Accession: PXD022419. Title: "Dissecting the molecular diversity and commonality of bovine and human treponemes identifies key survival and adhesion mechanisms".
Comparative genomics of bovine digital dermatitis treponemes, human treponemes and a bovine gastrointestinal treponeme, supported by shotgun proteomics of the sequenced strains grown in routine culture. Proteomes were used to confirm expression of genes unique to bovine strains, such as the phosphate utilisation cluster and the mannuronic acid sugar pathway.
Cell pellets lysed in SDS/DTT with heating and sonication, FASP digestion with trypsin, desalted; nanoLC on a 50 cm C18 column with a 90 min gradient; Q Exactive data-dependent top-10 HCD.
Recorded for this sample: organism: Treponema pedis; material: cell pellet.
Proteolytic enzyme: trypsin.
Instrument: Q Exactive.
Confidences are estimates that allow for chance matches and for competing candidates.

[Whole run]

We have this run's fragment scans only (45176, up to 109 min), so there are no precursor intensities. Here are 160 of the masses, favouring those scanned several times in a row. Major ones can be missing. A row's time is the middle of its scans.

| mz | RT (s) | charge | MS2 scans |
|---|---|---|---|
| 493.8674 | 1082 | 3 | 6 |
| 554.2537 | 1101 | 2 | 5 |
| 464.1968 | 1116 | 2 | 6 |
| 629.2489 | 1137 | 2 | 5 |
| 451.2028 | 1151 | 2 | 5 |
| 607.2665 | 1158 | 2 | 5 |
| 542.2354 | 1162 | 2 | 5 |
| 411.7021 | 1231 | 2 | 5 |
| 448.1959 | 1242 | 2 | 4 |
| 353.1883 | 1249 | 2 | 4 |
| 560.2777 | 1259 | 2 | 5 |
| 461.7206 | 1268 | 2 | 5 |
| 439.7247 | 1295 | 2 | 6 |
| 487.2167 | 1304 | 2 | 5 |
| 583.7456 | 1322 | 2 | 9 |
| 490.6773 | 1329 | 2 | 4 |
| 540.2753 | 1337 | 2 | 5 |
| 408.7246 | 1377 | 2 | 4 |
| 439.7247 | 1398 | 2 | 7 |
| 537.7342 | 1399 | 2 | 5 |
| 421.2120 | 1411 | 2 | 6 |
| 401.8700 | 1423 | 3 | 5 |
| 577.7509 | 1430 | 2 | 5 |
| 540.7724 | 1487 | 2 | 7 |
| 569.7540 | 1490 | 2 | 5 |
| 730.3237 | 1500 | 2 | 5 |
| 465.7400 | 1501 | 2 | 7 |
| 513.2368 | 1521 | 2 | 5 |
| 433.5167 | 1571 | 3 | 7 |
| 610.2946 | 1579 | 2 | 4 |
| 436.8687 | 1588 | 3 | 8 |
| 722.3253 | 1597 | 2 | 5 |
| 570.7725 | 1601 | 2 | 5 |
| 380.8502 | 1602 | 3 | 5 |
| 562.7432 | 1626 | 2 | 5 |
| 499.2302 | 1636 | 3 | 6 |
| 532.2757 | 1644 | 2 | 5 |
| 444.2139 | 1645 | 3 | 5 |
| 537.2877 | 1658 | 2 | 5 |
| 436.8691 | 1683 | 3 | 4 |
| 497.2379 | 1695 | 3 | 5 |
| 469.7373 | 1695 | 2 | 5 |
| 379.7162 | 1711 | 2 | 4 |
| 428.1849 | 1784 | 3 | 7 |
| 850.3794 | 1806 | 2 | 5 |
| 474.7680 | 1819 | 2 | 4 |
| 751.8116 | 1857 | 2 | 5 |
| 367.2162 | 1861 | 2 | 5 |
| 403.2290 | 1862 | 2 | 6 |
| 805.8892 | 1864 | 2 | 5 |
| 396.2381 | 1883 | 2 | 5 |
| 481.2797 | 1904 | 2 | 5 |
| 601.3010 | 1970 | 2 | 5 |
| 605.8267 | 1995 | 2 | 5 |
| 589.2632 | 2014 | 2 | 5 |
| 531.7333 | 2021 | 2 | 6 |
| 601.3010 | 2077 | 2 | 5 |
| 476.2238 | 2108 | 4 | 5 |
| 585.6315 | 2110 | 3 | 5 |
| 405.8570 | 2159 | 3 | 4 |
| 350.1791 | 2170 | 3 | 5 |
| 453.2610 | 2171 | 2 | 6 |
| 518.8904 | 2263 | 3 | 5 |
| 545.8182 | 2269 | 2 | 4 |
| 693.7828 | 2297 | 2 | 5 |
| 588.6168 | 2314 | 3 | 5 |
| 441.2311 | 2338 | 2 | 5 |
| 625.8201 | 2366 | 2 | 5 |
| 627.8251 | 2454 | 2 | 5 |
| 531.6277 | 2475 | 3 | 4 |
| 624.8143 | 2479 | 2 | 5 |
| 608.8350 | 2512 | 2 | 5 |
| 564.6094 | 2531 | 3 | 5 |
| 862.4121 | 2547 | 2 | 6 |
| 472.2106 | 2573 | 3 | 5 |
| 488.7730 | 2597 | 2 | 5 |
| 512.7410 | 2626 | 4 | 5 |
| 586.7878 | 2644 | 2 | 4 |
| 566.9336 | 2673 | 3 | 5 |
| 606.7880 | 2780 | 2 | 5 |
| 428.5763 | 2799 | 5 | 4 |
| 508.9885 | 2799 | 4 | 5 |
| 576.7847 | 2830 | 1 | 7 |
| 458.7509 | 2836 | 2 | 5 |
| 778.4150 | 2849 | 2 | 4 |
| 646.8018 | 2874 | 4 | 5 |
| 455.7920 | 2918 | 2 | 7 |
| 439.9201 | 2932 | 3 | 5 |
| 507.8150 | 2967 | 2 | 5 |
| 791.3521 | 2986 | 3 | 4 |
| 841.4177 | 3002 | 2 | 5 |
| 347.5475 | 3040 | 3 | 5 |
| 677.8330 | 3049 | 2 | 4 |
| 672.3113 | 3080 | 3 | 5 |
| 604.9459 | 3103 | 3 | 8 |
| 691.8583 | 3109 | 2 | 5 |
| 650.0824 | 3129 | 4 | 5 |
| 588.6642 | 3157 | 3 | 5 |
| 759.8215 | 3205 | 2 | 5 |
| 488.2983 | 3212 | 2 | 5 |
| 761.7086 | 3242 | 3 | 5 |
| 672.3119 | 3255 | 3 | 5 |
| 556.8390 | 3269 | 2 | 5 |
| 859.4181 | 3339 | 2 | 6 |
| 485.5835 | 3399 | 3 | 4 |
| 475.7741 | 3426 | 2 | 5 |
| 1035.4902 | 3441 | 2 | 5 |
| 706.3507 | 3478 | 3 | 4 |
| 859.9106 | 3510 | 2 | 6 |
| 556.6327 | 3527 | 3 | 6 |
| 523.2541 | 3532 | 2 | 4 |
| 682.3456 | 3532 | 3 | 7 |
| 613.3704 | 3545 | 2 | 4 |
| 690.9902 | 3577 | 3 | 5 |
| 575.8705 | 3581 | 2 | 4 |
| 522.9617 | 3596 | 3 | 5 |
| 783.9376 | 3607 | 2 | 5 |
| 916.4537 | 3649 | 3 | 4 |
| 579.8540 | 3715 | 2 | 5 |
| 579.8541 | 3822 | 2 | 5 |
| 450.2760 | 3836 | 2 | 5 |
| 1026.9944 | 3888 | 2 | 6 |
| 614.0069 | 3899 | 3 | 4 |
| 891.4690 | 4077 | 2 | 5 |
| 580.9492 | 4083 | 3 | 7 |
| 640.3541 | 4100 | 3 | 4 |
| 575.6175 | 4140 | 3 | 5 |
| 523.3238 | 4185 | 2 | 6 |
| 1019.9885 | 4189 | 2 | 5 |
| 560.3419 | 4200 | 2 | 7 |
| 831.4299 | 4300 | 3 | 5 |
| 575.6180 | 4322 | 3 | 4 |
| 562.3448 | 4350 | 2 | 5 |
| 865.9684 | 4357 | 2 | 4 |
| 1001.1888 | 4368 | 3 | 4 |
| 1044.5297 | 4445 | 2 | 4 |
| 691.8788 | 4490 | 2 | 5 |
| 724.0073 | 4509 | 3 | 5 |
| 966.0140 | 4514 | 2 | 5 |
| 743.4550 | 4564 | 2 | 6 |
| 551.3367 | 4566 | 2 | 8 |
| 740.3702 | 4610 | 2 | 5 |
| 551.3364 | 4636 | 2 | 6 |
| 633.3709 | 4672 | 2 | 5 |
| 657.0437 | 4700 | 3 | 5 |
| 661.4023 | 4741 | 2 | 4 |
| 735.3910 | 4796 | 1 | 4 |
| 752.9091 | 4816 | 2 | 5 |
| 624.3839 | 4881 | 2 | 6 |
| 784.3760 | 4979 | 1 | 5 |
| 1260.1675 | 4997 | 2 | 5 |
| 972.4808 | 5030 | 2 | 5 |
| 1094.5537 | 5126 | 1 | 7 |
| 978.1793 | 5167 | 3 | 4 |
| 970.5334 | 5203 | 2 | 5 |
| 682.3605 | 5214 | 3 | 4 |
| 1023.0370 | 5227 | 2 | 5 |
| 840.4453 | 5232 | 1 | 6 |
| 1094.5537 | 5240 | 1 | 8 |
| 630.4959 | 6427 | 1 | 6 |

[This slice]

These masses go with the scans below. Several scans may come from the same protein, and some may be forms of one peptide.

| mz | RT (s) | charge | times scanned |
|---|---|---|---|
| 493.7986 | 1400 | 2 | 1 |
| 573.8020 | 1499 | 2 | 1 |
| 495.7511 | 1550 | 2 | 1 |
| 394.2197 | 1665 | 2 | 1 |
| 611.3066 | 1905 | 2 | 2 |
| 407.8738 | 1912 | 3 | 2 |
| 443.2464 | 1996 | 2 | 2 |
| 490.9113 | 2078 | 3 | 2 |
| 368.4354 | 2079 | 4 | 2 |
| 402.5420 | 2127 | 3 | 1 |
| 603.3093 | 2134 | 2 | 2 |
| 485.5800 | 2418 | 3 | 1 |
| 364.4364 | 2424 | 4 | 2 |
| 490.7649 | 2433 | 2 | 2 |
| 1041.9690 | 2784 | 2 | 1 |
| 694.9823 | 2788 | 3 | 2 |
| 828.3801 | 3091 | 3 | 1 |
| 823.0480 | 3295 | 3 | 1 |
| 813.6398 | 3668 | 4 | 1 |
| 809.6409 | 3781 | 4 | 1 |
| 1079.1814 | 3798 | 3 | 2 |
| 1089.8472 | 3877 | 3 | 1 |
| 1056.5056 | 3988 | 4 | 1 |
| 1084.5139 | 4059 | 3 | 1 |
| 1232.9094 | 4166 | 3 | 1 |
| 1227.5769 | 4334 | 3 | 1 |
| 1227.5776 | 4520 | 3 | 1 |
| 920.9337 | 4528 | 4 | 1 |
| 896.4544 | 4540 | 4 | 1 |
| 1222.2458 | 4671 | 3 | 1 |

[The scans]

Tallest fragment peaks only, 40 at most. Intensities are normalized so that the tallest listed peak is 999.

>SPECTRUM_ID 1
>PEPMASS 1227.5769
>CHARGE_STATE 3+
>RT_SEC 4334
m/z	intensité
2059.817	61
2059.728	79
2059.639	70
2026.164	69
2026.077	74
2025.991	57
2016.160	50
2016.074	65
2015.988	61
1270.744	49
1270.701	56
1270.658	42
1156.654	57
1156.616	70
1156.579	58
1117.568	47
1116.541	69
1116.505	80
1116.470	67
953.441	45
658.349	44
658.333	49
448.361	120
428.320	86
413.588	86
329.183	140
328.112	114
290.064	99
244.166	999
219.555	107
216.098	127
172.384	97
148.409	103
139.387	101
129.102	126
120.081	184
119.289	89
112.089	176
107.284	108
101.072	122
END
Matched peaks: y2 +PK (244.166), y6 (658.333), y11 (1156.616), b9 (953.441), b10 +Y (1116.505), y1-18 (129.102), internal-PDD (328.112), imm. F (120.081)
Leading candidate: DGGMIQHITYPDDFM[+15.9949]SQQETTISQIVALADDPK
Confidence in the match: 60%
Not ruled out: none of these (40%)

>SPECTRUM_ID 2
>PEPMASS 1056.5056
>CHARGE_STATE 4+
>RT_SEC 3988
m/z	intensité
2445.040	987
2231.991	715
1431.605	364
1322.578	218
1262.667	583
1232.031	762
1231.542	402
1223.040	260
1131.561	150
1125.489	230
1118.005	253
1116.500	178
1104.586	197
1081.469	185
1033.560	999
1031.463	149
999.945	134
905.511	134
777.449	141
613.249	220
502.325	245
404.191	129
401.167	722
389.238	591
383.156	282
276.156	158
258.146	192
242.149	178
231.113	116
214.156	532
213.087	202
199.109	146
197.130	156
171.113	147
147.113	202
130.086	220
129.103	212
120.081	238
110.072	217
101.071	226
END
Matched peaks: y1 +K (147.113), y2 +E (276.156), y3 +L (389.238), y4 +I (502.325), y6 +QF (777.449), y7 +Q (905.511), y9 +GA (1033.560), y10 +A (1104.586), y12 +GT (1262.667), b2 +QI (242.149), b21^2 (1231.542), b25^2 (1431.605), y1-18 (129.103), y1-17 (130.086), y2-18 (258.146), b18-17^2 (1081.469), b19-18 (2231.991), b19-18^2 (1116.500), b21-17 (2445.040), b21-17^2 (1223.040), a1 (101.071), a2 (214.156), internal-LG (171.113), internal-PT (199.109), internal-PD (213.087), internal-DPTS (401.167), internal-QQF (404.191), imm. H (110.072), imm. F (120.081)
Leading candidate: QILEEAC[+57.0215]KDLGMEFHFETAPDPTSDVGTAGAQQFILEK
Confidence in the match: 90%

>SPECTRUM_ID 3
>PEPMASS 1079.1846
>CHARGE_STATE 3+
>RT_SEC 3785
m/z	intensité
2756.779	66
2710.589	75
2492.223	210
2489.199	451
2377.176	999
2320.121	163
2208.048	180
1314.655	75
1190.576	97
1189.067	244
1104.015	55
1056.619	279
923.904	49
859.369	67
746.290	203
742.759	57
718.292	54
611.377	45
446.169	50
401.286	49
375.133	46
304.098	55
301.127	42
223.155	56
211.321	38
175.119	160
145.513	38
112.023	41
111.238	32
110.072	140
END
Matched peaks: y1 +R (175.119), y3 +LI (401.286), y9 (1056.619), y20^2 (1104.015), y21 +I (2320.121), y22 +G (2377.176), y22^2 (1189.067), b3 +DMG (304.098), b4 +A (375.133), b5 +A (446.169), b7 +YH (746.290), b8 +I (859.369), a7 (718.292), internal-YH (301.127), imm. H (110.072)
Leading candidate: DMGAAYHIGIMTGTVSQSEDDLRGAEELIR
Confidence in the match: 90%

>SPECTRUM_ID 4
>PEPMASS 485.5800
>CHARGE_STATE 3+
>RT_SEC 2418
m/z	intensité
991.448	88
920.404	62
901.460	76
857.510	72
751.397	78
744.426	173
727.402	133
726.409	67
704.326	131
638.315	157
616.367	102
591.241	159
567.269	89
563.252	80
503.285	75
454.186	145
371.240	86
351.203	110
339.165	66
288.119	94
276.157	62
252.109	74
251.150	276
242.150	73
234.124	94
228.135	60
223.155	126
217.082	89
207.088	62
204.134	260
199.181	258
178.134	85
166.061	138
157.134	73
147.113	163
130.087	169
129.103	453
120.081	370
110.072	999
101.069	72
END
Matched peaks: y1 +K (147.113), y2 +G (204.134), y3 +F (351.203), y6 +SEA (638.315), y7 +L (751.397), b2 +LH (251.150), b5 +NMA (567.269), b6 +H (704.326), y1-18 (129.103), y1-17 (130.087), a2 (223.155), internal-SE (217.082), internal-HN (252.109), internal-SEA (288.119), internal-HNMA (454.186), imm. H (110.072), imm. F (120.081)
Leading candidate: LHNMAHLSEAFGK
Confidence in the match: 99%
Apparently also in the isolation window: ILQLNIEK (2+, m/z 485.80): y2 (276.157), y4 (503.285), y5 (616.367), y6 (744.426), y7 (857.510)

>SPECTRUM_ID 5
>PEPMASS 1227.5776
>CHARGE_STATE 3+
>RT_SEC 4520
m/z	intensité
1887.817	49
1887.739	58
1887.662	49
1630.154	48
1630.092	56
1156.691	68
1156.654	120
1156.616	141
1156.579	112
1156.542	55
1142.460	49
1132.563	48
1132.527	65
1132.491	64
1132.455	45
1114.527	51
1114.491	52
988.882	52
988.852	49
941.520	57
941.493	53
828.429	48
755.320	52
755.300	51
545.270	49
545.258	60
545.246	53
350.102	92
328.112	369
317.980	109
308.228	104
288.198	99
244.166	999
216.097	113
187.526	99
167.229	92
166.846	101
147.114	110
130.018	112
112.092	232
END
Matched peaks: y1 +K (147.114), y2 +P (244.166), y5 +ADD (545.258), y9 (941.520), y11 +SQ (1156.616), b7 (755.320), b10 +ITY (1132.527), b10-18 (1114.491), internal-PDD (328.112)
Leading candidate: DGGM[+15.9949]IQHITYPDDFMSQQETTISQIVALADDPK
Confidence in the match: 60%
Not ruled out: none of these (40%)

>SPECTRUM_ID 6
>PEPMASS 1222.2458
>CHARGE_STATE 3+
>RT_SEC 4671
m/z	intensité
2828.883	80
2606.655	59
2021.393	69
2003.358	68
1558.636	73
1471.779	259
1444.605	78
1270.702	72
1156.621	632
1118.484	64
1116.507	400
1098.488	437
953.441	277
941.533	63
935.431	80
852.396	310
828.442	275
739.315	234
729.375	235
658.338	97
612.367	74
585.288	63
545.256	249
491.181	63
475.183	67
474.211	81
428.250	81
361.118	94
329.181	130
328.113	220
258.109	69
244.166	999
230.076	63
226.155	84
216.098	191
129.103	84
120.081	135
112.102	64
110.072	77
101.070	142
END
Matched peaks: y2 +PK (244.166), y5 +ADD (545.256), y6 +L (658.338), y7 +A (729.375), y8 +V (828.442), y9 +I (941.533), y11 +SQ (1156.621), y14 +TTI (1471.779), b3 +DGG (230.076), b4 +M (361.118), b5 +I (474.211), b7 +QH (739.315), b8 +I (852.396), b9 +T (953.441), b10 +Y (1116.507), y1-18 (129.103), y2-18 (226.155), b9-18 (935.431), b10-18 (1098.488), internal-SQ (216.098), internal-QE (258.109), internal-PDD (328.113), internal-ISQ (329.181), internal-SQIV (428.250), internal-PDDF (475.183), imm. Q (101.070), imm. H (110.072), imm. F (120.081)
Leading candidate: DGGMIQHITYPDDFMSQQETTISQIVALADDPK
Confidence in the match: 90%

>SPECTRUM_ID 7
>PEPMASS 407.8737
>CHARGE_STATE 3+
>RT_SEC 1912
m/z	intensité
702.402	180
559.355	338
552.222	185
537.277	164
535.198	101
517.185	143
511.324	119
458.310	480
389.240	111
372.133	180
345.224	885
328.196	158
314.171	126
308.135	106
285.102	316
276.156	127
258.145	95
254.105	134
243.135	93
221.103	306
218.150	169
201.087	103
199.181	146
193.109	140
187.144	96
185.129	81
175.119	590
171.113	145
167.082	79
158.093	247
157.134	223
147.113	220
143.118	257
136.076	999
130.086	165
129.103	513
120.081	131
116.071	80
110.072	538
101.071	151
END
Matched peaks: y1 +R (175.119), y3 +GL (345.224), y4 +L (458.310), y5 +T (559.355), b2 +HM[+15.9949] (285.102), b3 +S (372.133), b4 +Y (535.198), y1-17 (158.093), y3-17 (328.196), b2-64 (221.103), b3-64 (308.135), b4-18 (517.185), internal-LG-28 (143.118), internal-LG (171.113), imm. Q (101.071), imm. H (110.072), imm. Y (136.076)
Leading candidate: HM[+15.9949]SYQTLGLR
Confidence in the match: 99%

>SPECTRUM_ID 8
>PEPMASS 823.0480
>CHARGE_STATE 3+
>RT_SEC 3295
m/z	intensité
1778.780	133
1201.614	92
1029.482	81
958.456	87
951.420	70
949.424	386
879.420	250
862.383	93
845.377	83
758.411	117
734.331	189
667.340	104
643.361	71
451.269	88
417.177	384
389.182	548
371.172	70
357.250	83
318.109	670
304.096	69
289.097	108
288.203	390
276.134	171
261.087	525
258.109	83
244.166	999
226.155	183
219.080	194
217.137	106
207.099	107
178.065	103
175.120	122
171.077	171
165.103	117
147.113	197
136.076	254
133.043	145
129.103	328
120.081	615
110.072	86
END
Compared with scan 3, the neutral mass is about 768.41 Da lighter. Shared peaks include that scan's b3 and y1. Moved by the same mass: that scan's y9 to 288.203 (y2 here).
Matched peaks: y1 +R (175.120), y2 +L (288.203), y6 (734.331), y7 +Q (862.383), y8 +S (949.424), b3 +DMG (304.096), b10 (1029.482), a2 (219.080), imm. H (110.072), imm. Y (136.076)
Leading candidate: DMGAAYHIGIMTGTVSQSEDDLR
Confidence in the match: 90%

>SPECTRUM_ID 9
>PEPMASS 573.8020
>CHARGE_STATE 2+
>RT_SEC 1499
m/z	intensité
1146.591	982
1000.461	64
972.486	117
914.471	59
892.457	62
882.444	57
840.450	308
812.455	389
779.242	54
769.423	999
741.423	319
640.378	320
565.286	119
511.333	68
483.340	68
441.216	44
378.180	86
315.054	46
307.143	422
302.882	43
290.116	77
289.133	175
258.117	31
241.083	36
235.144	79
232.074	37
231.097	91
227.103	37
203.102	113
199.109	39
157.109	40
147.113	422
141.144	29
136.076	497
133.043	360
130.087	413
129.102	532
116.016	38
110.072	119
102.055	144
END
Matched peaks: y1 +K (147.113), y2 +C[+57.0215] (307.143), y3 +A (378.180), b4 (511.333), b5 +E (640.378), b6 +E (769.423), b7 +A (840.450), y1-18 (129.102), y1-17 (130.087), y2-18 (289.133), y2-17 (290.116), y8-18 (972.486), a4 (483.340), a6 (741.423), parent-17^2 (565.286), parent (1146.591), internal-AC[+57.0215] (232.074), imm. E (102.055), imm. C(cam) (133.043)
Leading candidate: RQILEEAC[+57.0215]K
Confidence in the match: 99%

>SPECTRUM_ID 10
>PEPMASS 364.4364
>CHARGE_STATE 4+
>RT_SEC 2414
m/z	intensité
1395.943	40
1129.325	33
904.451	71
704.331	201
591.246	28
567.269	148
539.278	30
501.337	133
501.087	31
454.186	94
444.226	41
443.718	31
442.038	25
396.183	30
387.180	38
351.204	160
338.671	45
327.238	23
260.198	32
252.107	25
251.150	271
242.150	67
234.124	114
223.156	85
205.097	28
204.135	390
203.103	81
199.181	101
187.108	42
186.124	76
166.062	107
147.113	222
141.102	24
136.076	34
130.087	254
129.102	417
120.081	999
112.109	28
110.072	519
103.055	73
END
Same neutral mass as scan 4, at another charge and at about the same time. The peaks in common include scan 4's b2, b5, b6, y1, y2 and y3.
Matched peaks: y1 +K (147.113), y2 +G (204.135), y3 +F (351.204), b2 +LH (251.150), b5 +NMA (567.269), b6 +H (704.331), b8 +LS (904.451), y1-18 (129.102), y1-17 (130.087), y2-18 (186.124), y2-17 (187.108), b8-18^2 (443.718), a2 (223.156), a5 (539.278), internal-FG (205.097), internal-HN (252.107), internal-HNMA (454.186), imm. H (110.072), imm. F (120.081)
Leading candidate: LHNMAHLSEAFGK
Confidence in the match: 99%

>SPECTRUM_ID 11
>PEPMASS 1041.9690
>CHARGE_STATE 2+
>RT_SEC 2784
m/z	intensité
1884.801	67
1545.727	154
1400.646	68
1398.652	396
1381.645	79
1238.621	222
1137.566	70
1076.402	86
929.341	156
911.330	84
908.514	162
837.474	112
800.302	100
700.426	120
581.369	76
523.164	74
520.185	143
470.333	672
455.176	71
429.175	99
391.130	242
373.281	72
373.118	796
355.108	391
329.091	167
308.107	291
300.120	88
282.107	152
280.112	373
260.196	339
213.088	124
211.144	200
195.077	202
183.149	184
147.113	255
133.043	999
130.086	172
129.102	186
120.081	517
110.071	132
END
Matched peaks: y1 +K (147.113), y2 +L (260.196), y3 +L (373.281), y4 +P (470.333), y6 +TE (700.426), y7 +H (837.474), y8 +A (908.514), y11 +TND (1238.621), y12 +C[+57.0215] (1398.652), y13 +F (1545.727), b3 +ETC[+57.0215] (391.130), y1-18 (129.102), y1-17 (130.086), y5-18 (581.369), y12-17 (1381.645), b2-18 (213.088), b3-18 (373.118), b4-18 (520.185), internal-PL-28 (183.149), internal-PL (211.144), internal-C[+57.0215]F-28 (280.112), internal-C[+57.0215]F (308.107), internal-C[+57.0215]FF (455.176), imm. H (110.071), imm. F (120.081), imm. C(cam) (133.043)
Leading candidate: ETC[+57.0215]FFC[+57.0215]TNDAHTEPLLK
Confidence in the match: 99%

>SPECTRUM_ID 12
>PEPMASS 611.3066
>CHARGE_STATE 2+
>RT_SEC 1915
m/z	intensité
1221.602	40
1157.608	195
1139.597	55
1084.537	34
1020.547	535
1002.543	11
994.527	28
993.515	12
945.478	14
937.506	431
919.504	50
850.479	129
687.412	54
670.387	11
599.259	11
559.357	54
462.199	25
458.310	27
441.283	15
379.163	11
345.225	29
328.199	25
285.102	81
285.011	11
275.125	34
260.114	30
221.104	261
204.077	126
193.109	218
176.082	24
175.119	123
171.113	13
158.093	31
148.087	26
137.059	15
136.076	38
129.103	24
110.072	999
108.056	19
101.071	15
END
Same neutral mass as scan 7, at another charge and at about the same time. Shared peaks include scan 7's b2, y1, y3, y4 and y5.
Matched peaks: y1 +R (175.119), y3 +GL (345.225), y4 +L (458.310), y5 +T (559.357), y6 +Q (687.412), y7 +Y (850.479), y8 +S (937.506), y9 +M[+15.9949] (1084.537), b2 +HM[+15.9949] (285.102), y1-17 (158.093), y3-17 (328.199), y4-17 (441.283), y6-17 (670.387), y8-18 (919.504), y9-64 (1020.547), b2-64 (221.104), b5-64 (599.259), parent (1221.602), internal-LG (171.113), internal-SYQ (379.163), imm. Q (101.071), imm. H (110.072), imm. Y (136.076)
Leading candidate: HM[+15.9949]SYQTLGLR
Confidence in the match: 99%

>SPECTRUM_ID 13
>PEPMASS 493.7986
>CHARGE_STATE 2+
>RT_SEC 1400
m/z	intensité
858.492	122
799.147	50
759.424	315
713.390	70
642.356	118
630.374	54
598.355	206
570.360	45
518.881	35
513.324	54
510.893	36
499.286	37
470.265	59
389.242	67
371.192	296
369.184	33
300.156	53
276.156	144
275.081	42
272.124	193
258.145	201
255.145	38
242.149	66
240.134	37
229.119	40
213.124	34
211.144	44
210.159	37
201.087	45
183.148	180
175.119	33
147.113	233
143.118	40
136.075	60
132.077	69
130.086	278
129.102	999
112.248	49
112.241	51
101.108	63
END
Matched peaks: y1 +K (147.113), y2 +E (276.156), y3 +I (389.242), y6 +AAV (630.374), y7 +E (759.424), y8 +V (858.492), b5 (499.286), b6 +V (598.355), y1-18 (129.102), y1-17 (130.086), y2-18 (258.145), b2-18 (210.159), b2-17 (211.144), a1 (101.108), a6 (570.360), internal-AAV (242.149), internal-EAA (272.124), internal-VEA (300.156), internal-VEAA (371.192)
Leading candidate: KVEAAVIEK
Confidence in the match: 99%

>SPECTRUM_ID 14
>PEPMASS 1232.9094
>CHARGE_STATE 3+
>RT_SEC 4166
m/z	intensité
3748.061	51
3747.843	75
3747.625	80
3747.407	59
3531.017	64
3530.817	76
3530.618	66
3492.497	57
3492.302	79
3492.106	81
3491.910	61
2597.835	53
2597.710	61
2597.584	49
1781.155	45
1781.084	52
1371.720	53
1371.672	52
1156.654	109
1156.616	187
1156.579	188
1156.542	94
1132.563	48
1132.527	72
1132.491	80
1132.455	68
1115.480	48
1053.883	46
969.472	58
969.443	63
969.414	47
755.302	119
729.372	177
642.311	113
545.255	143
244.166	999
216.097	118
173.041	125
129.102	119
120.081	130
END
Compared with scan 6, the neutral mass is about 31.99 Da heavier. Recurring here: that scan's y2, y5, y7 and y11.
Matched peaks: y2 +PK (244.166), y5 +ADD (545.255), y7 +AL (729.372), y11 (1156.616), y30^3 (1156.542), b7 (755.302), b9 +IT (969.443), y1-18 (129.102), b10-17 (1115.480), internal-SQ (216.097), imm. F (120.081)
Leading candidate: DGGM[+15.9949]IQHITYPDDFM[+15.9949]SQQETTISQIVALADDPK
Confidence in the match: 60%
Not ruled out: none of these (40%)

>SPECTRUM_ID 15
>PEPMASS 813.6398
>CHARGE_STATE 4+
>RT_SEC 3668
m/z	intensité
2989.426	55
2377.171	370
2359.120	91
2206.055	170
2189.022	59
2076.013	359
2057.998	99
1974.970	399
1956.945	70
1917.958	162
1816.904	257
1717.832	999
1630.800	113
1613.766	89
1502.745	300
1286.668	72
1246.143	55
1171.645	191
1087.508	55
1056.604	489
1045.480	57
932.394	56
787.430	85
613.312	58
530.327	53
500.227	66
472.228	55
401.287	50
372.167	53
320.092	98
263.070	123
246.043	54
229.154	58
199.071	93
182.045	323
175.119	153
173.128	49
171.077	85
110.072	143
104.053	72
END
Against scan 3, the neutral mass is about 16.00 Da heavier. Shared peaks include that scan's y1, y3, y9 and y22. Moved by the same mass: scan 3's b3 to 320.092.
Matched peaks: y1 +R (175.119), y3 +LI (401.287), y4 +E (530.327), y7 +GAE (787.430), y9 +LR (1056.604), y10 +D (1171.645), y11 +D (1286.668), y13 +SE (1502.745), y14 +Q (1630.800), y15 +S (1717.832), y16 +V (1816.904), y17 +T (1917.958), y18 +G (1974.970), y19 +T (2076.013), y22 +GIM (2377.171), b2 +DM[+15.9949] (263.070), b3 +G (320.092), b9 (932.394), b10 +I (1045.480), y14-17 (1613.766), y18-18 (1956.945), y19-18 (2057.998), b2-64 (199.071), internal-AYH (372.167), imm. M (104.053), imm. H (110.072)
Leading candidate: DM[+15.9949]GAAYHIGIMTGTVSQSEDDLRGAEELIR
Confidence in the match: 99%

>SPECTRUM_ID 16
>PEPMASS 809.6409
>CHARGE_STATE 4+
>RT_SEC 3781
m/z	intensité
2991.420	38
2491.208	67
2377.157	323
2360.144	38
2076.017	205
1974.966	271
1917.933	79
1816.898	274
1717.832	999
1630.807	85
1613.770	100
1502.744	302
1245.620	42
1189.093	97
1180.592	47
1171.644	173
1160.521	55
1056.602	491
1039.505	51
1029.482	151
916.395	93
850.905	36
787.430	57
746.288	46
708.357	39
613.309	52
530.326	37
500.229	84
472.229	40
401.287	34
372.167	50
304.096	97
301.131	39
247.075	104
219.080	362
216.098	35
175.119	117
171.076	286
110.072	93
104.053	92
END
Same neutral mass as scan 3, at another charge and at about the same time. Shared peaks include scan 3's b3, b7, y1, y3, y9, y22 and y22^2.
Matched peaks: y1 +R (175.119), y3 +LI (401.287), y4 +E (530.326), y7 +GAE (787.430), y9 +LR (1056.602), y10 +D (1171.644), y12^2 +ED (708.357), y13 +S (1502.744), y14 +Q (1630.807), y15 +S (1717.832), y16 +V (1816.898), y17 +T (1917.933), y18 +G (1974.966), y19 +T (2076.017), y22 +GIM (2377.157), y22^2 (1189.093), y23^2 +I (1245.620), b2 +DM (247.075), b3 +G (304.096), b7 (746.288), b9 +IG (916.395), b10 +I (1029.482), b11 +M (1160.521), y14-17 (1613.770), y15-17^2 (850.905), y22-17 (2360.144), a2 (219.080), internal-SQ (216.098), internal-YH (301.131), internal-AYH (372.167), imm. M (104.053), imm. H (110.072)
Leading candidate: DMGAAYHIGIMTGTVSQSEDDLRGAEELIR
Confidence in the match: 99%

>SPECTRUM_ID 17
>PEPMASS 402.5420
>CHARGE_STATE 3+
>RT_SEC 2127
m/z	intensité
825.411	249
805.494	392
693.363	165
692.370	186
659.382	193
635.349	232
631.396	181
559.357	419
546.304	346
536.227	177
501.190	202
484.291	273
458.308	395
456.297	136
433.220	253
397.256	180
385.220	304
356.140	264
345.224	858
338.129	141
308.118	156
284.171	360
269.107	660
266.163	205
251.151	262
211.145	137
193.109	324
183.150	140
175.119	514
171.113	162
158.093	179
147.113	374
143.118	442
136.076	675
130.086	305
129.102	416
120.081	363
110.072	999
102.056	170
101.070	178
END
Relative to scan 12, the neutral mass is about 15.99 Da lighter. Shared peaks include that scan's y1, y3, y4 and y5. Moved by the same mass: scan 12's b2 to 269.107.
Matched peaks: y1 +R (175.119), y3 +GL (345.224), y4 +L (458.308), y5 +T (559.357), b2 +HM (269.107), b3 +S (356.140), y1-17 (158.093), b3-18 (338.129), b4-18 (501.190), internal-LG-28 (143.118), internal-LG (171.113), imm. Q (101.070), imm. H (110.072), imm. Y (136.076)
Leading candidate: HMSYQTLGLR
Confidence in the match: 99%

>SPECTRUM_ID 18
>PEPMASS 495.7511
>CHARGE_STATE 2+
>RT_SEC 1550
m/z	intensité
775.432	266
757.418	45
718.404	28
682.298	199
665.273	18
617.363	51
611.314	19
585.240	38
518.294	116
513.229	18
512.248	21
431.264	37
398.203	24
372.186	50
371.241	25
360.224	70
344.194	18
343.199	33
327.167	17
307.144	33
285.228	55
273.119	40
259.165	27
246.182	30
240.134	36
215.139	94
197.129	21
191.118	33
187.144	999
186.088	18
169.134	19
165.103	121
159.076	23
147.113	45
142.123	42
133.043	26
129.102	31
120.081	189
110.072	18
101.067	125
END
Matched peaks: y1 +K (147.113), y2 +C[+57.0215] (307.144), y1-18 (129.102), imm. C(cam) (133.043)
Leading candidate: QILEEAC[+57.0215]K
Confidence in the match: 90%
Apparently also in the isolation window: TLGTVSANVK (2+, m/z 495.29): b2 (215.139), y2 (246.182), y3 (360.224), y4 (431.264), y5 (518.294), y6 (617.363), y7 (718.404), y8 (775.432)

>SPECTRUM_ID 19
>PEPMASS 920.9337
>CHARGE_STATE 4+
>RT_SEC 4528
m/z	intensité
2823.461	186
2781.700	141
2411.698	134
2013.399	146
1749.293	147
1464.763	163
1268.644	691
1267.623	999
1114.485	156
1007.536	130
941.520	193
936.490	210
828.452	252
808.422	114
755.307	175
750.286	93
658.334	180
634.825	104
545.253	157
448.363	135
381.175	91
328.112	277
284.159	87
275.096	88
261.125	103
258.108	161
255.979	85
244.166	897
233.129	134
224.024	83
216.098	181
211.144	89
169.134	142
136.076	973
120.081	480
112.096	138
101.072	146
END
Against scan 6, the neutral mass is about 15.99 Da heavier. Shared peaks include that scan's y2, y5, y6, y8 and y9. Moved by the same mass: scan 6's b7 to 755.307.
Matched peaks: y2 +PK (244.166), y5 +ADD (545.253), y6 +L (658.334), y8 +VA (828.452), y9 +I (941.520), b7 (755.307), b10-18 (1114.485), internal-PDD (328.112), imm. F (120.081), imm. Y (136.076)
Leading candidate: DGGM[+15.9949]IQHITYPDDFMSQQETTISQIVALADDPK
Confidence in the match: 60%
Not ruled out: none of these (40%)

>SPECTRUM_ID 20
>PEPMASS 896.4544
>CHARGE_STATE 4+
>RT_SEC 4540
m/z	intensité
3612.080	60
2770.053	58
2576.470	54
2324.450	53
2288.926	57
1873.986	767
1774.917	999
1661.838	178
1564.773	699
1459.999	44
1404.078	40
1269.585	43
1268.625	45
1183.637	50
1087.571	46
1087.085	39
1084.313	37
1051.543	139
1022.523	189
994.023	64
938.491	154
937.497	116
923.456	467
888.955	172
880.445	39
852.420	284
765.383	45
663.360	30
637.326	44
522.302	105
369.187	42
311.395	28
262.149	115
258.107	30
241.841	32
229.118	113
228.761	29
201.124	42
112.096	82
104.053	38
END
Matched peaks: y2 +SR (262.149), y4 +FI (522.302), y5 +D (637.326), y6 +Q (765.383), y7 +S (852.420), y8 +A (923.456), y9 +V (1022.523), b3 +RPD (369.187), b11 (1183.637), b14 +HED (1564.773), b15 +P (1661.838), b16 +L (1774.917), b17 +V (1873.986), b17^2 (937.497), b18^2 +I (994.023), b19^2 +D (1051.543), b20^2 +A (1087.085), internal-IS (201.124), internal-DI (229.118), internal-AGE (258.107), imm. M (104.053)
Leading candidate: RPDILLFAGEAHEDPLVIDAAADMVASQDFISR
Confidence in the match: 99%

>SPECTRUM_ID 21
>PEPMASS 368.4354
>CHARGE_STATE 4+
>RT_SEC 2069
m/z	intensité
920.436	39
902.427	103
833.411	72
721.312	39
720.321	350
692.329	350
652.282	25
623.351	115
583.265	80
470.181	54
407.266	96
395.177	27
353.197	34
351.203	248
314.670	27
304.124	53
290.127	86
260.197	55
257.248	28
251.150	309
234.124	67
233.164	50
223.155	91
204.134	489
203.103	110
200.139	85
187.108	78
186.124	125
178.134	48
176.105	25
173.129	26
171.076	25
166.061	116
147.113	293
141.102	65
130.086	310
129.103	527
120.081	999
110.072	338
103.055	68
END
Relative to scan 4, the neutral mass is about 15.99 Da heavier. The peaks in common include that scan's b2, y1, y2 and y3. Shifted by that mass: scan 4's b5 to 583.265, b6 to 720.321.
Matched peaks: y1 +K (147.113), y2 +G (204.134), y3 +F (351.203), y3^2 (176.105), b2 +LH (251.150), b5 +NM[+15.9949]A (583.265), b6 +H (720.321), b7 +L (833.411), b8 +S (920.436), y1-18 (129.103), y1-17 (130.086), y2-18 (186.124), y2-17 (187.108), b8-18 (902.427), a2 (223.155), a6 (692.329), internal-HNM[+15.9949]A (470.181), imm. H (110.072), imm. F (120.081)
Leading candidate: LHNM[+15.9949]AHLSEAFGK
Confidence in the match: 99%

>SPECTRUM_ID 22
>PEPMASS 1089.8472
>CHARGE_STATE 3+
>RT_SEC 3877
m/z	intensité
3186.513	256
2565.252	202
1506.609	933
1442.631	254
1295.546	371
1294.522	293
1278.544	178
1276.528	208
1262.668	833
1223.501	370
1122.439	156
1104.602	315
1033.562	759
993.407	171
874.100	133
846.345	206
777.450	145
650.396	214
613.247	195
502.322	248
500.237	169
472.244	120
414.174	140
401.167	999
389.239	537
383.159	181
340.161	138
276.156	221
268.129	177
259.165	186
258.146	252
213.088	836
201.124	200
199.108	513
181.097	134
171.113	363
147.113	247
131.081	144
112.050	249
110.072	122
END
Against scan 2, the neutral mass is about 955.47 Da lighter. Shared peaks include that scan's y1, y2, y3, y4, y6, y9, y10 and y12.
Matched peaks: y1 +K (147.113), y2 +E (276.156), y3 +L (389.239), y4 +I (502.322), y6 +QF (777.450), y9 +GAQ (1033.562), y10 +A (1104.602), y12 +GT (1262.668), b7 (846.345), b8 +F (993.407), b9 +E (1122.439), b10 +T (1223.501), b11 +A (1294.522), b13 +PD (1506.609), b3-18 (268.129), b11-18 (1276.528), a2 (201.124), a3 (258.146), internal-LG (171.113), internal-PT-18 (181.097), internal-PT (199.108), internal-PD (213.088), internal-DPTS (401.167), internal-EFH (414.174), internal-PTSDV (500.237), internal-PDPTSD (613.247), imm. H (110.072)
Leading candidate: DLGM[+15.9949]EFHFETAPDPTSDVGTAGAQQFILEK
Confidence in the match: 90%

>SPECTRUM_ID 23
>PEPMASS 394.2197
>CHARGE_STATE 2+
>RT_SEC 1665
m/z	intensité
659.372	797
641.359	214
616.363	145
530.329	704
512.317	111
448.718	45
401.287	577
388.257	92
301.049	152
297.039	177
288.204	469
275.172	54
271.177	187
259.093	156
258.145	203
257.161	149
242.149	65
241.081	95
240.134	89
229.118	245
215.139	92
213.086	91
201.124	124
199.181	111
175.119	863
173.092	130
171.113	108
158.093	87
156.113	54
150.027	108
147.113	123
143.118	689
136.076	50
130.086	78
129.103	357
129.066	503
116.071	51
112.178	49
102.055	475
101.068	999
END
Against scan 16, this peptide measures about 2448.11 Da lighter. Recurring here: scan 16's y1, y3 and y4.
Matched peaks: y1 +R (175.119), y2 +I (288.204), y3 +L (401.287), y4 +E (530.329), y5 +E (659.372), b2 +GA (129.066), y1-17 (158.093), y2-17 (271.177), y4-18 (512.317), y5-18 (641.359), internal-EE-18 (241.081), internal-EE (259.093), imm. E (102.055)
Leading candidate: GAEELIR
Confidence in the match: 99%

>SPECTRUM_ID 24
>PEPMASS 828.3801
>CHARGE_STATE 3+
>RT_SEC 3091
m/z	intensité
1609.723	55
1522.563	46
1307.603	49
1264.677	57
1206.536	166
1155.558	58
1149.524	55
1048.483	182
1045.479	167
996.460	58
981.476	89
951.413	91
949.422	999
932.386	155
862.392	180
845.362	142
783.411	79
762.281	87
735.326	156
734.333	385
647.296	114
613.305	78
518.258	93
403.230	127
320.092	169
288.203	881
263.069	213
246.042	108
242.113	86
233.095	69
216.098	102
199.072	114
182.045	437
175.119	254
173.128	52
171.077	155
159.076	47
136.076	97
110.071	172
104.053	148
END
Compared with scan 8, the neutral mass is about 16.00 Da heavier. Recurring here: that scan's y1, y2, y6, y7 and y8. Moved by the same mass: scan 8's b3 to 320.092, b10 to 1045.479.
Matched peaks: y1 +R (175.119), y2 +L (288.203), y3 +D (403.230), y4 +D (518.258), y5 +E (647.296), y6 +S (734.333), y7 +Q (862.392), y8 +S (949.422), y9 +V (1048.483), y10 +T (1149.524), y12 +TG (1307.603), b2 +DM[+15.9949] (263.069), b3 +G (320.092), b7 (762.281), b9 +IG (932.386), b10 +I (1045.479), y7-17 (845.362), b2-64 (199.072), b10-64 (981.476), internal-TG (159.076), internal-SQ (216.098), internal-MT (233.095), imm. M (104.053), imm. H (110.071), imm. Y (136.076)
Leading candidate: DM[+15.9949]GAAYHIGIMTGTVSQSEDDLR
Confidence in the match: 99%

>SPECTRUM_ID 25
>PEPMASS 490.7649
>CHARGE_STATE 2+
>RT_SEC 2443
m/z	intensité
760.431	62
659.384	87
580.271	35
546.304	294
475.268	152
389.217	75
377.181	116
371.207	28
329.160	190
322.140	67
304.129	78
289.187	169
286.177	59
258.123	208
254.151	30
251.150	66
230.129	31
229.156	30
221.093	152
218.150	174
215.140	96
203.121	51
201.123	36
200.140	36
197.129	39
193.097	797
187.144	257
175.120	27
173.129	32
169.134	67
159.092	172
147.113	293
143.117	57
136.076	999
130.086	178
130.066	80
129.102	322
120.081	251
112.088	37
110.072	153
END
Matched peaks: y1 +K (147.113), y2 +A (218.150), y3 +A (289.187), y4 +W (475.268), y5 +A (546.304), y6 +I (659.384), y7 +T (760.431), b2 +GY (221.093), b3 +T (322.140), y1-18 (129.102), y1-17 (130.086), y2-18 (200.140), y2-17 (201.123), b3-18 (304.129), a2 (193.097), internal-TI-28 (187.144), internal-TI-18 (197.129), internal-TI (215.140), internal-AW-28 (230.129), internal-AW (258.123), internal-TIA (286.177), internal-AWA (329.160), internal-IAW (371.207), imm. Y (136.076), imm. W (159.092)
Leading candidate: GYTIAWAAK
Confidence in the match: 99%

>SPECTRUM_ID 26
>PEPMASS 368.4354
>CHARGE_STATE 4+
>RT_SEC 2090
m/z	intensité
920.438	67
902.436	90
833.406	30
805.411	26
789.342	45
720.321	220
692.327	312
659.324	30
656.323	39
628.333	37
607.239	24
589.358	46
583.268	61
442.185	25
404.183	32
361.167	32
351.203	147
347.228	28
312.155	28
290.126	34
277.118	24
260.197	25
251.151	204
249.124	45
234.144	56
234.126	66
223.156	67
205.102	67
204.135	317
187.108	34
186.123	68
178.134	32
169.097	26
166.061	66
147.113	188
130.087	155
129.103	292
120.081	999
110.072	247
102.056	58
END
The same precursor as scan 21 and at about the same time. Shared peaks include that scan's b2, b5, b6, b7, b8, y1, y2 and y3.
Matched peaks: y1 +K (147.113), y2 +G (204.135), y3 +F (351.203), b2 +LH (251.151), b5 +NM[+15.9949]A (583.268), b6 +H (720.321), b7 +L (833.406), b8 +S (920.438), y1-18 (129.103), y1-17 (130.087), y2-18 (186.123), y2-17 (187.108), b6-64 (656.323), b8-18 (902.436), a2 (223.156), a6 (692.327), a7 (805.411), imm. E (102.056), imm. H (110.072), imm. F (120.081)
Leading candidate: LHNM[+15.9949]AHLSEAFGK
Confidence in the match: 99%

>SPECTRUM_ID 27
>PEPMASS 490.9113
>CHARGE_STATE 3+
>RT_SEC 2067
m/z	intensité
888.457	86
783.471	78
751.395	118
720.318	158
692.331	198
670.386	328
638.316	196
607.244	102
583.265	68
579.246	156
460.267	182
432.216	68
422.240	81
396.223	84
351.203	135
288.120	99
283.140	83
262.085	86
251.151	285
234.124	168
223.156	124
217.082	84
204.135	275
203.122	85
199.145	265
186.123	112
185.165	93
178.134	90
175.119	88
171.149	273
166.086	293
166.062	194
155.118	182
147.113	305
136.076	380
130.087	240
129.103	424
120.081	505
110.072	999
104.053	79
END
Same neutral mass as scan 21, in a different charge state and at about the same time. Shared peaks include scan 21's b2, b5, b6, y1, y2 and y3.
Matched peaks: y1 +K (147.113), y2 +G (204.135), y3 +F (351.203), y4 +A (422.240), y6 +SE (638.316), y7 +L (751.395), y8 +H (888.457), b2 +LH (251.151), b5 +NM[+15.9949]A (583.265), b6 +H (720.318), y1-18 (129.103), y1-17 (130.087), y2-18 (186.123), a2 (223.156), a6 (692.331), internal-SE (217.082), internal-NM[+15.9949] (262.085), internal-SEA (288.120), imm. M (104.053), imm. H (110.072), imm. F (120.081)
Leading candidate: LHNM[+15.9949]AHLSEAFGK
Confidence in the match: 99%

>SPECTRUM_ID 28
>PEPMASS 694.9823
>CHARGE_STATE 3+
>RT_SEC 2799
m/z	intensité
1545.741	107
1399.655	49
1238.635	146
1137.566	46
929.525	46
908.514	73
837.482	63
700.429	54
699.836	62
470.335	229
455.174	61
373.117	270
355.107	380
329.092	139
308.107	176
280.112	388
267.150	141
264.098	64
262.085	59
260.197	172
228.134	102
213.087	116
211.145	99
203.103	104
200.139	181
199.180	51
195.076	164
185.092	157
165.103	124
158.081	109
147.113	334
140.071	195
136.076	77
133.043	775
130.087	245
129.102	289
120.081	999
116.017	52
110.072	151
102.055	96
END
The same neutral mass as scan 11, in a different charge state and at about the same time. Recurring here: that scan's y1, y2, y4, y6, y7, y8, y11 and y13.
Matched peaks: y1 +K (147.113), y2 +L (260.197), y4 +PL (470.335), y6 +TE (700.429), y7 +H (837.482), y8 +A (908.514), y11 +TND (1238.635), y12^2 +C[+57.0215] (699.836), y13 +F (1545.741), y1-18 (129.102), y1-17 (130.087), b2-18 (213.087), b3-18 (373.117), a1 (102.055), a2 (203.103), internal-PL (211.145), internal-TC[+57.0215] (262.085), internal-C[+57.0215]F-28 (280.112), internal-C[+57.0215]F (308.107), internal-C[+57.0215]FF (455.174), imm. H (110.072), imm. F (120.081), imm. C(cam) (133.043)
Leading candidate: ETC[+57.0215]FFC[+57.0215]TNDAHTEPLLK
Confidence in the match: 99%

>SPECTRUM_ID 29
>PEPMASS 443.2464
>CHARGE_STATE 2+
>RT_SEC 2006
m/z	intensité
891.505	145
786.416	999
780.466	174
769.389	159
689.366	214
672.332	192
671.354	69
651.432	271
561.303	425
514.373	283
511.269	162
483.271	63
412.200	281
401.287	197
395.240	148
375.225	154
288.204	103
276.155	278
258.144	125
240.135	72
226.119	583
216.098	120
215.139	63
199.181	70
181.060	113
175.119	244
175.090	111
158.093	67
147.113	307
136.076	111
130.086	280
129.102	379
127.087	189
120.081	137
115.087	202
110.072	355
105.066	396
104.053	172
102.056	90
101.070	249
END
Matched peaks: y1 +K (147.113), y2 +E (276.155), y3 +V (375.225), y4 +W (561.303), y5 +Q (689.366), y6 +P (786.416), b4 (511.269), y1-18 (129.102), y1-17 (130.086), y2-18 (258.144), y5-18 (671.354), y5-17 (672.332), y6-17 (769.389), a4 (483.271), internal-PQW (412.200), imm. Q (101.070), imm. E (102.056)
Leading candidate: VPQWVEK
Confidence in the match: 99%

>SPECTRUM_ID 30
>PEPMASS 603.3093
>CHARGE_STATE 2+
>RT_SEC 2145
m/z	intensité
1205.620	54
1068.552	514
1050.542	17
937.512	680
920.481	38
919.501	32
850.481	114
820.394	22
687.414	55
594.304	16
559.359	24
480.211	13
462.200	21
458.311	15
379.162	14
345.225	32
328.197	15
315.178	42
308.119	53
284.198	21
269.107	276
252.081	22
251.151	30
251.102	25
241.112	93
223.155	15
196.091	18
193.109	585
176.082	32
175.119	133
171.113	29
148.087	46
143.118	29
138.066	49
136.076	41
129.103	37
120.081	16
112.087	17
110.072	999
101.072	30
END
The same neutral mass as scan 17, at another charge and at about the same time. Shared peaks include scan 17's b2, y1, y3, y4 and y5.
Matched peaks: y1 +R (175.119), y3 +GL (345.225), y4 +L (458.311), y5 +T (559.359), y6 +Q (687.414), y7 +Y (850.481), y8 +S (937.512), y9 +M (1068.552), b2 +HM (269.107), y3-17 (328.197), y8-18 (919.501), y8-17 (920.481), y9-18 (1050.542), a2 (241.112), parent-18^2 (594.304), parent (1205.620), internal-LG-28 (143.118), internal-LG (171.113), internal-SY (251.102), internal-LGL (284.198), internal-SYQ (379.162), internal-SYQT (480.211), imm. Q (101.072), imm. H (110.072), imm. R-17 (112.087), imm. Y (136.076)
Leading candidate: HMSYQTLGLR
Confidence in the match: 99%

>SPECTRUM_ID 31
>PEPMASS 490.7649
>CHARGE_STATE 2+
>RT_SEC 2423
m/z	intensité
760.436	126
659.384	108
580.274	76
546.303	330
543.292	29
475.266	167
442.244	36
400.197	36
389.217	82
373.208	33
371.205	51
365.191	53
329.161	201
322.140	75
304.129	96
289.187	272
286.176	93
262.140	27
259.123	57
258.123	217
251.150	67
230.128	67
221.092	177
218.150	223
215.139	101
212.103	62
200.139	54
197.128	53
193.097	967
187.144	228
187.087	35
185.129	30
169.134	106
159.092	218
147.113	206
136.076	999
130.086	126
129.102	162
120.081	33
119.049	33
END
The same precursor as scan 25 and at about the same time. Shared peaks include scan 25's b3, y1, y2, y3, y4, y5, y6 and y7.
Matched peaks: y1 +K (147.113), y2 +A (218.150), y3 +A (289.187), y4 +W (475.266), y5 +A (546.303), y6 +I (659.384), y7 +T (760.436), b2 +GY (221.092), b3 +T (322.140), y1-18 (129.102), y1-17 (130.086), y2-18 (200.139), b3-18 (304.129), a2 (193.097), internal-IA (185.129), internal-TI-28 (187.144), internal-TI-18 (197.128), internal-TI (215.139), internal-AW-28 (230.128), internal-AW (258.123), internal-TIA (286.176), internal-AWA (329.161), internal-IAW (371.205), internal-AWAA (400.197), internal-IAWA (442.244), imm. Y (136.076), imm. W (159.092)
Leading candidate: GYTIAWAAK
Confidence in the match: 99%

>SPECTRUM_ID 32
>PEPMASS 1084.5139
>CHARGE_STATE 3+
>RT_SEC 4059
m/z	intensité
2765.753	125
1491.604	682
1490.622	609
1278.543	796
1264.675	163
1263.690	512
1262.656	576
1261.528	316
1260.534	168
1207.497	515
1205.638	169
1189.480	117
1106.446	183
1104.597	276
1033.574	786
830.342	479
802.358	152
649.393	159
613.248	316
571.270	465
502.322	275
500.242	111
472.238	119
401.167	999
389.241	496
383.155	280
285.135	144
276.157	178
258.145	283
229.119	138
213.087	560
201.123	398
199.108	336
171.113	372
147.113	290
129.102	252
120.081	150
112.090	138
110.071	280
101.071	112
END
Relative to scan 22, the neutral mass is about 16.00 Da lighter. Shared peaks include scan 22's y1, y2, y3, y4, y9, y10 and y12. Shifted by that mass: scan 22's b7 to 830.342, b9 to 1106.446, b10 to 1207.497, b11 to 1278.543, b13 to 1490.622.
Matched peaks: y1 +K (147.113), y2 +E (276.157), y3 +L (389.241), y4 +I (502.322), y5 +F (649.393), y9 (1033.574), y10 +A (1104.597), y11 +T (1205.638), y12 +G (1262.656), b2 +DL (229.119), b7 (830.342), b9 +FE (1106.446), b10 +T (1207.497), b11 +A (1278.543), b13 +PD (1490.622), y1-18 (129.102), b10-18 (1189.480), b11-18 (1260.534), a2 (201.123), a3 (258.145), a7 (802.358), internal-LG (171.113), internal-PT (199.108), internal-PD (213.087), internal-FH (285.135), internal-DPTS (401.167), internal-PDPTSD (613.248), imm. Q (101.071), imm. H (110.071), imm. F (120.081)
Leading candidate: DLGMEFHFETAPDPTSDVGTAGAQQFILEK
Confidence in the match: 99%

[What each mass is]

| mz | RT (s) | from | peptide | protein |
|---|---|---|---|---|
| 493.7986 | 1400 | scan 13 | KVEAAVIEK | Lipoprotein (S6A1W7) |
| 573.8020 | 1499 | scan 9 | RQILEEAC[+57.0215]K | Lipoprotein (S6A1W7) |
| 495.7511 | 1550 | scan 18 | QILEEAC[+57.0215]K | Lipoprotein (S6A1W7) |
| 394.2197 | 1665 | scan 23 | GAEELIR | Lipoprotein (S6A1W7) |
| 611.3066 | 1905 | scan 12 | HM[+15.9949]SYQTLGLR | Lipoprotein (S6A1W7) |
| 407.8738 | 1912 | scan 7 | HM[+15.9949]SYQTLGLR | Lipoprotein (S6A1W7) |
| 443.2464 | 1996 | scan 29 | VPQWVEK | Lipoprotein (S6A1W7) |
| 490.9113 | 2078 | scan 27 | LHNM[+15.9949]AHLSEAFGK | Lipoprotein (S6A1W7) |
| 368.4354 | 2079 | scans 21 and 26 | LHNM[+15.9949]AHLSEAFGK | Lipoprotein (S6A1W7) |
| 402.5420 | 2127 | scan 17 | HMSYQTLGLR | Lipoprotein (S6A1W7) |
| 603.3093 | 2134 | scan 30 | HMSYQTLGLR | Lipoprotein (S6A1W7) |
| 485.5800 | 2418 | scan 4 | LHNMAHLSEAFGK | Lipoprotein (S6A1W7) |
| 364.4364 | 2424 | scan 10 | LHNMAHLSEAFGK | Lipoprotein (S6A1W7) |
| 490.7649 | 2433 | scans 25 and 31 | GYTIAWAAK | Lipoprotein (S6A1W7) |
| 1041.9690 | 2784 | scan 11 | ETC[+57.0215]FFC[+57.0215]TNDAHTEPLLK | Lipoprotein (S6A1W7) |
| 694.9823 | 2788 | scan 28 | ETC[+57.0215]FFC[+57.0215]TNDAHTEPLLK | Lipoprotein (S6A1W7) |
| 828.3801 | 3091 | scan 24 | DM[+15.9949]GAAYHIGIMTGTVSQSEDDLR | Lipoprotein (S6A1W7) |
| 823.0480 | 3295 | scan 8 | DMGAAYHIGIMTGTVSQSEDDLR | Lipoprotein (S6A1W7) |
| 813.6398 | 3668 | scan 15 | DM[+15.9949]GAAYHIGIMTGTVSQSEDDLRGAEELIR | Lipoprotein (S6A1W7) |
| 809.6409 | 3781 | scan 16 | DMGAAYHIGIMTGTVSQSEDDLRGAEELIR | Lipoprotein (S6A1W7) |
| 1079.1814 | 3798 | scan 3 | DMGAAYHIGIMTGTVSQSEDDLRGAEELIR | Lipoprotein (S6A1W7) |
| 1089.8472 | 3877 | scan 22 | DLGM[+15.9949]EFHFETAPDPTSDVGTAGAQQFILEK | Lipoprotein (S6A1W7) |
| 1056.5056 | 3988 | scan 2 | QILEEAC[+57.0215]KDLGMEFHFETAPDPTSDVGTAGAQQFILEK | Lipoprotein (S6A1W7) |
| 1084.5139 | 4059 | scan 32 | DLGMEFHFETAPDPTSDVGTAGAQQFILEK | Lipoprotein (S6A1W7) |
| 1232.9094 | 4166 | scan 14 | DGGM[+15.9949]IQHITYPDDFM[+15.9949]SQQETTISQIVALADDPK (uncertain) | Lipoprotein (S6A1W7), if the peptide is right |
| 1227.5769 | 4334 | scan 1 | DGGMIQHITYPDDFM[+15.9949]SQQETTISQIVALADDPK (uncertain) | Lipoprotein (S6A1W7), if the peptide is right |
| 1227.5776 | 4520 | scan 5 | DGGM[+15.9949]IQHITYPDDFMSQQETTISQIVALADDPK (uncertain) | Lipoprotein (S6A1W7), if the peptide is right |
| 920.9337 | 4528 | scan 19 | DGGM[+15.9949]IQHITYPDDFMSQQETTISQIVALADDPK (uncertain) | Lipoprotein (S6A1W7), if the peptide is right |
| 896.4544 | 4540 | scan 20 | RPDILLFAGEAHEDPLVIDAAADMVASQDFISR | Lipoprotein (S6A1W7) |
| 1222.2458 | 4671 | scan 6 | DGGMIQHITYPDDFMSQQETTISQIVALADDPK | Lipoprotein (S6A1W7) |

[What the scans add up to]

- Scans 2, 3, 4, 6, 7, 8, 9, 10, 11, 12, 13, 15, 16, 17, 18, 20, 21, 22, 23, 24, 25, 26, 27, 28, 29, 30, 31 and 32: 15 peptides of Lipoprotein (TPE_2481, S6A1W7, Treponema pedis). These scans cover residues 35-64, 71-103, 127-168, 183-238, 242-258, 300-308 and 343-355 of its 412 residues. Scans 1, 5, 14 and 19 may belong here too.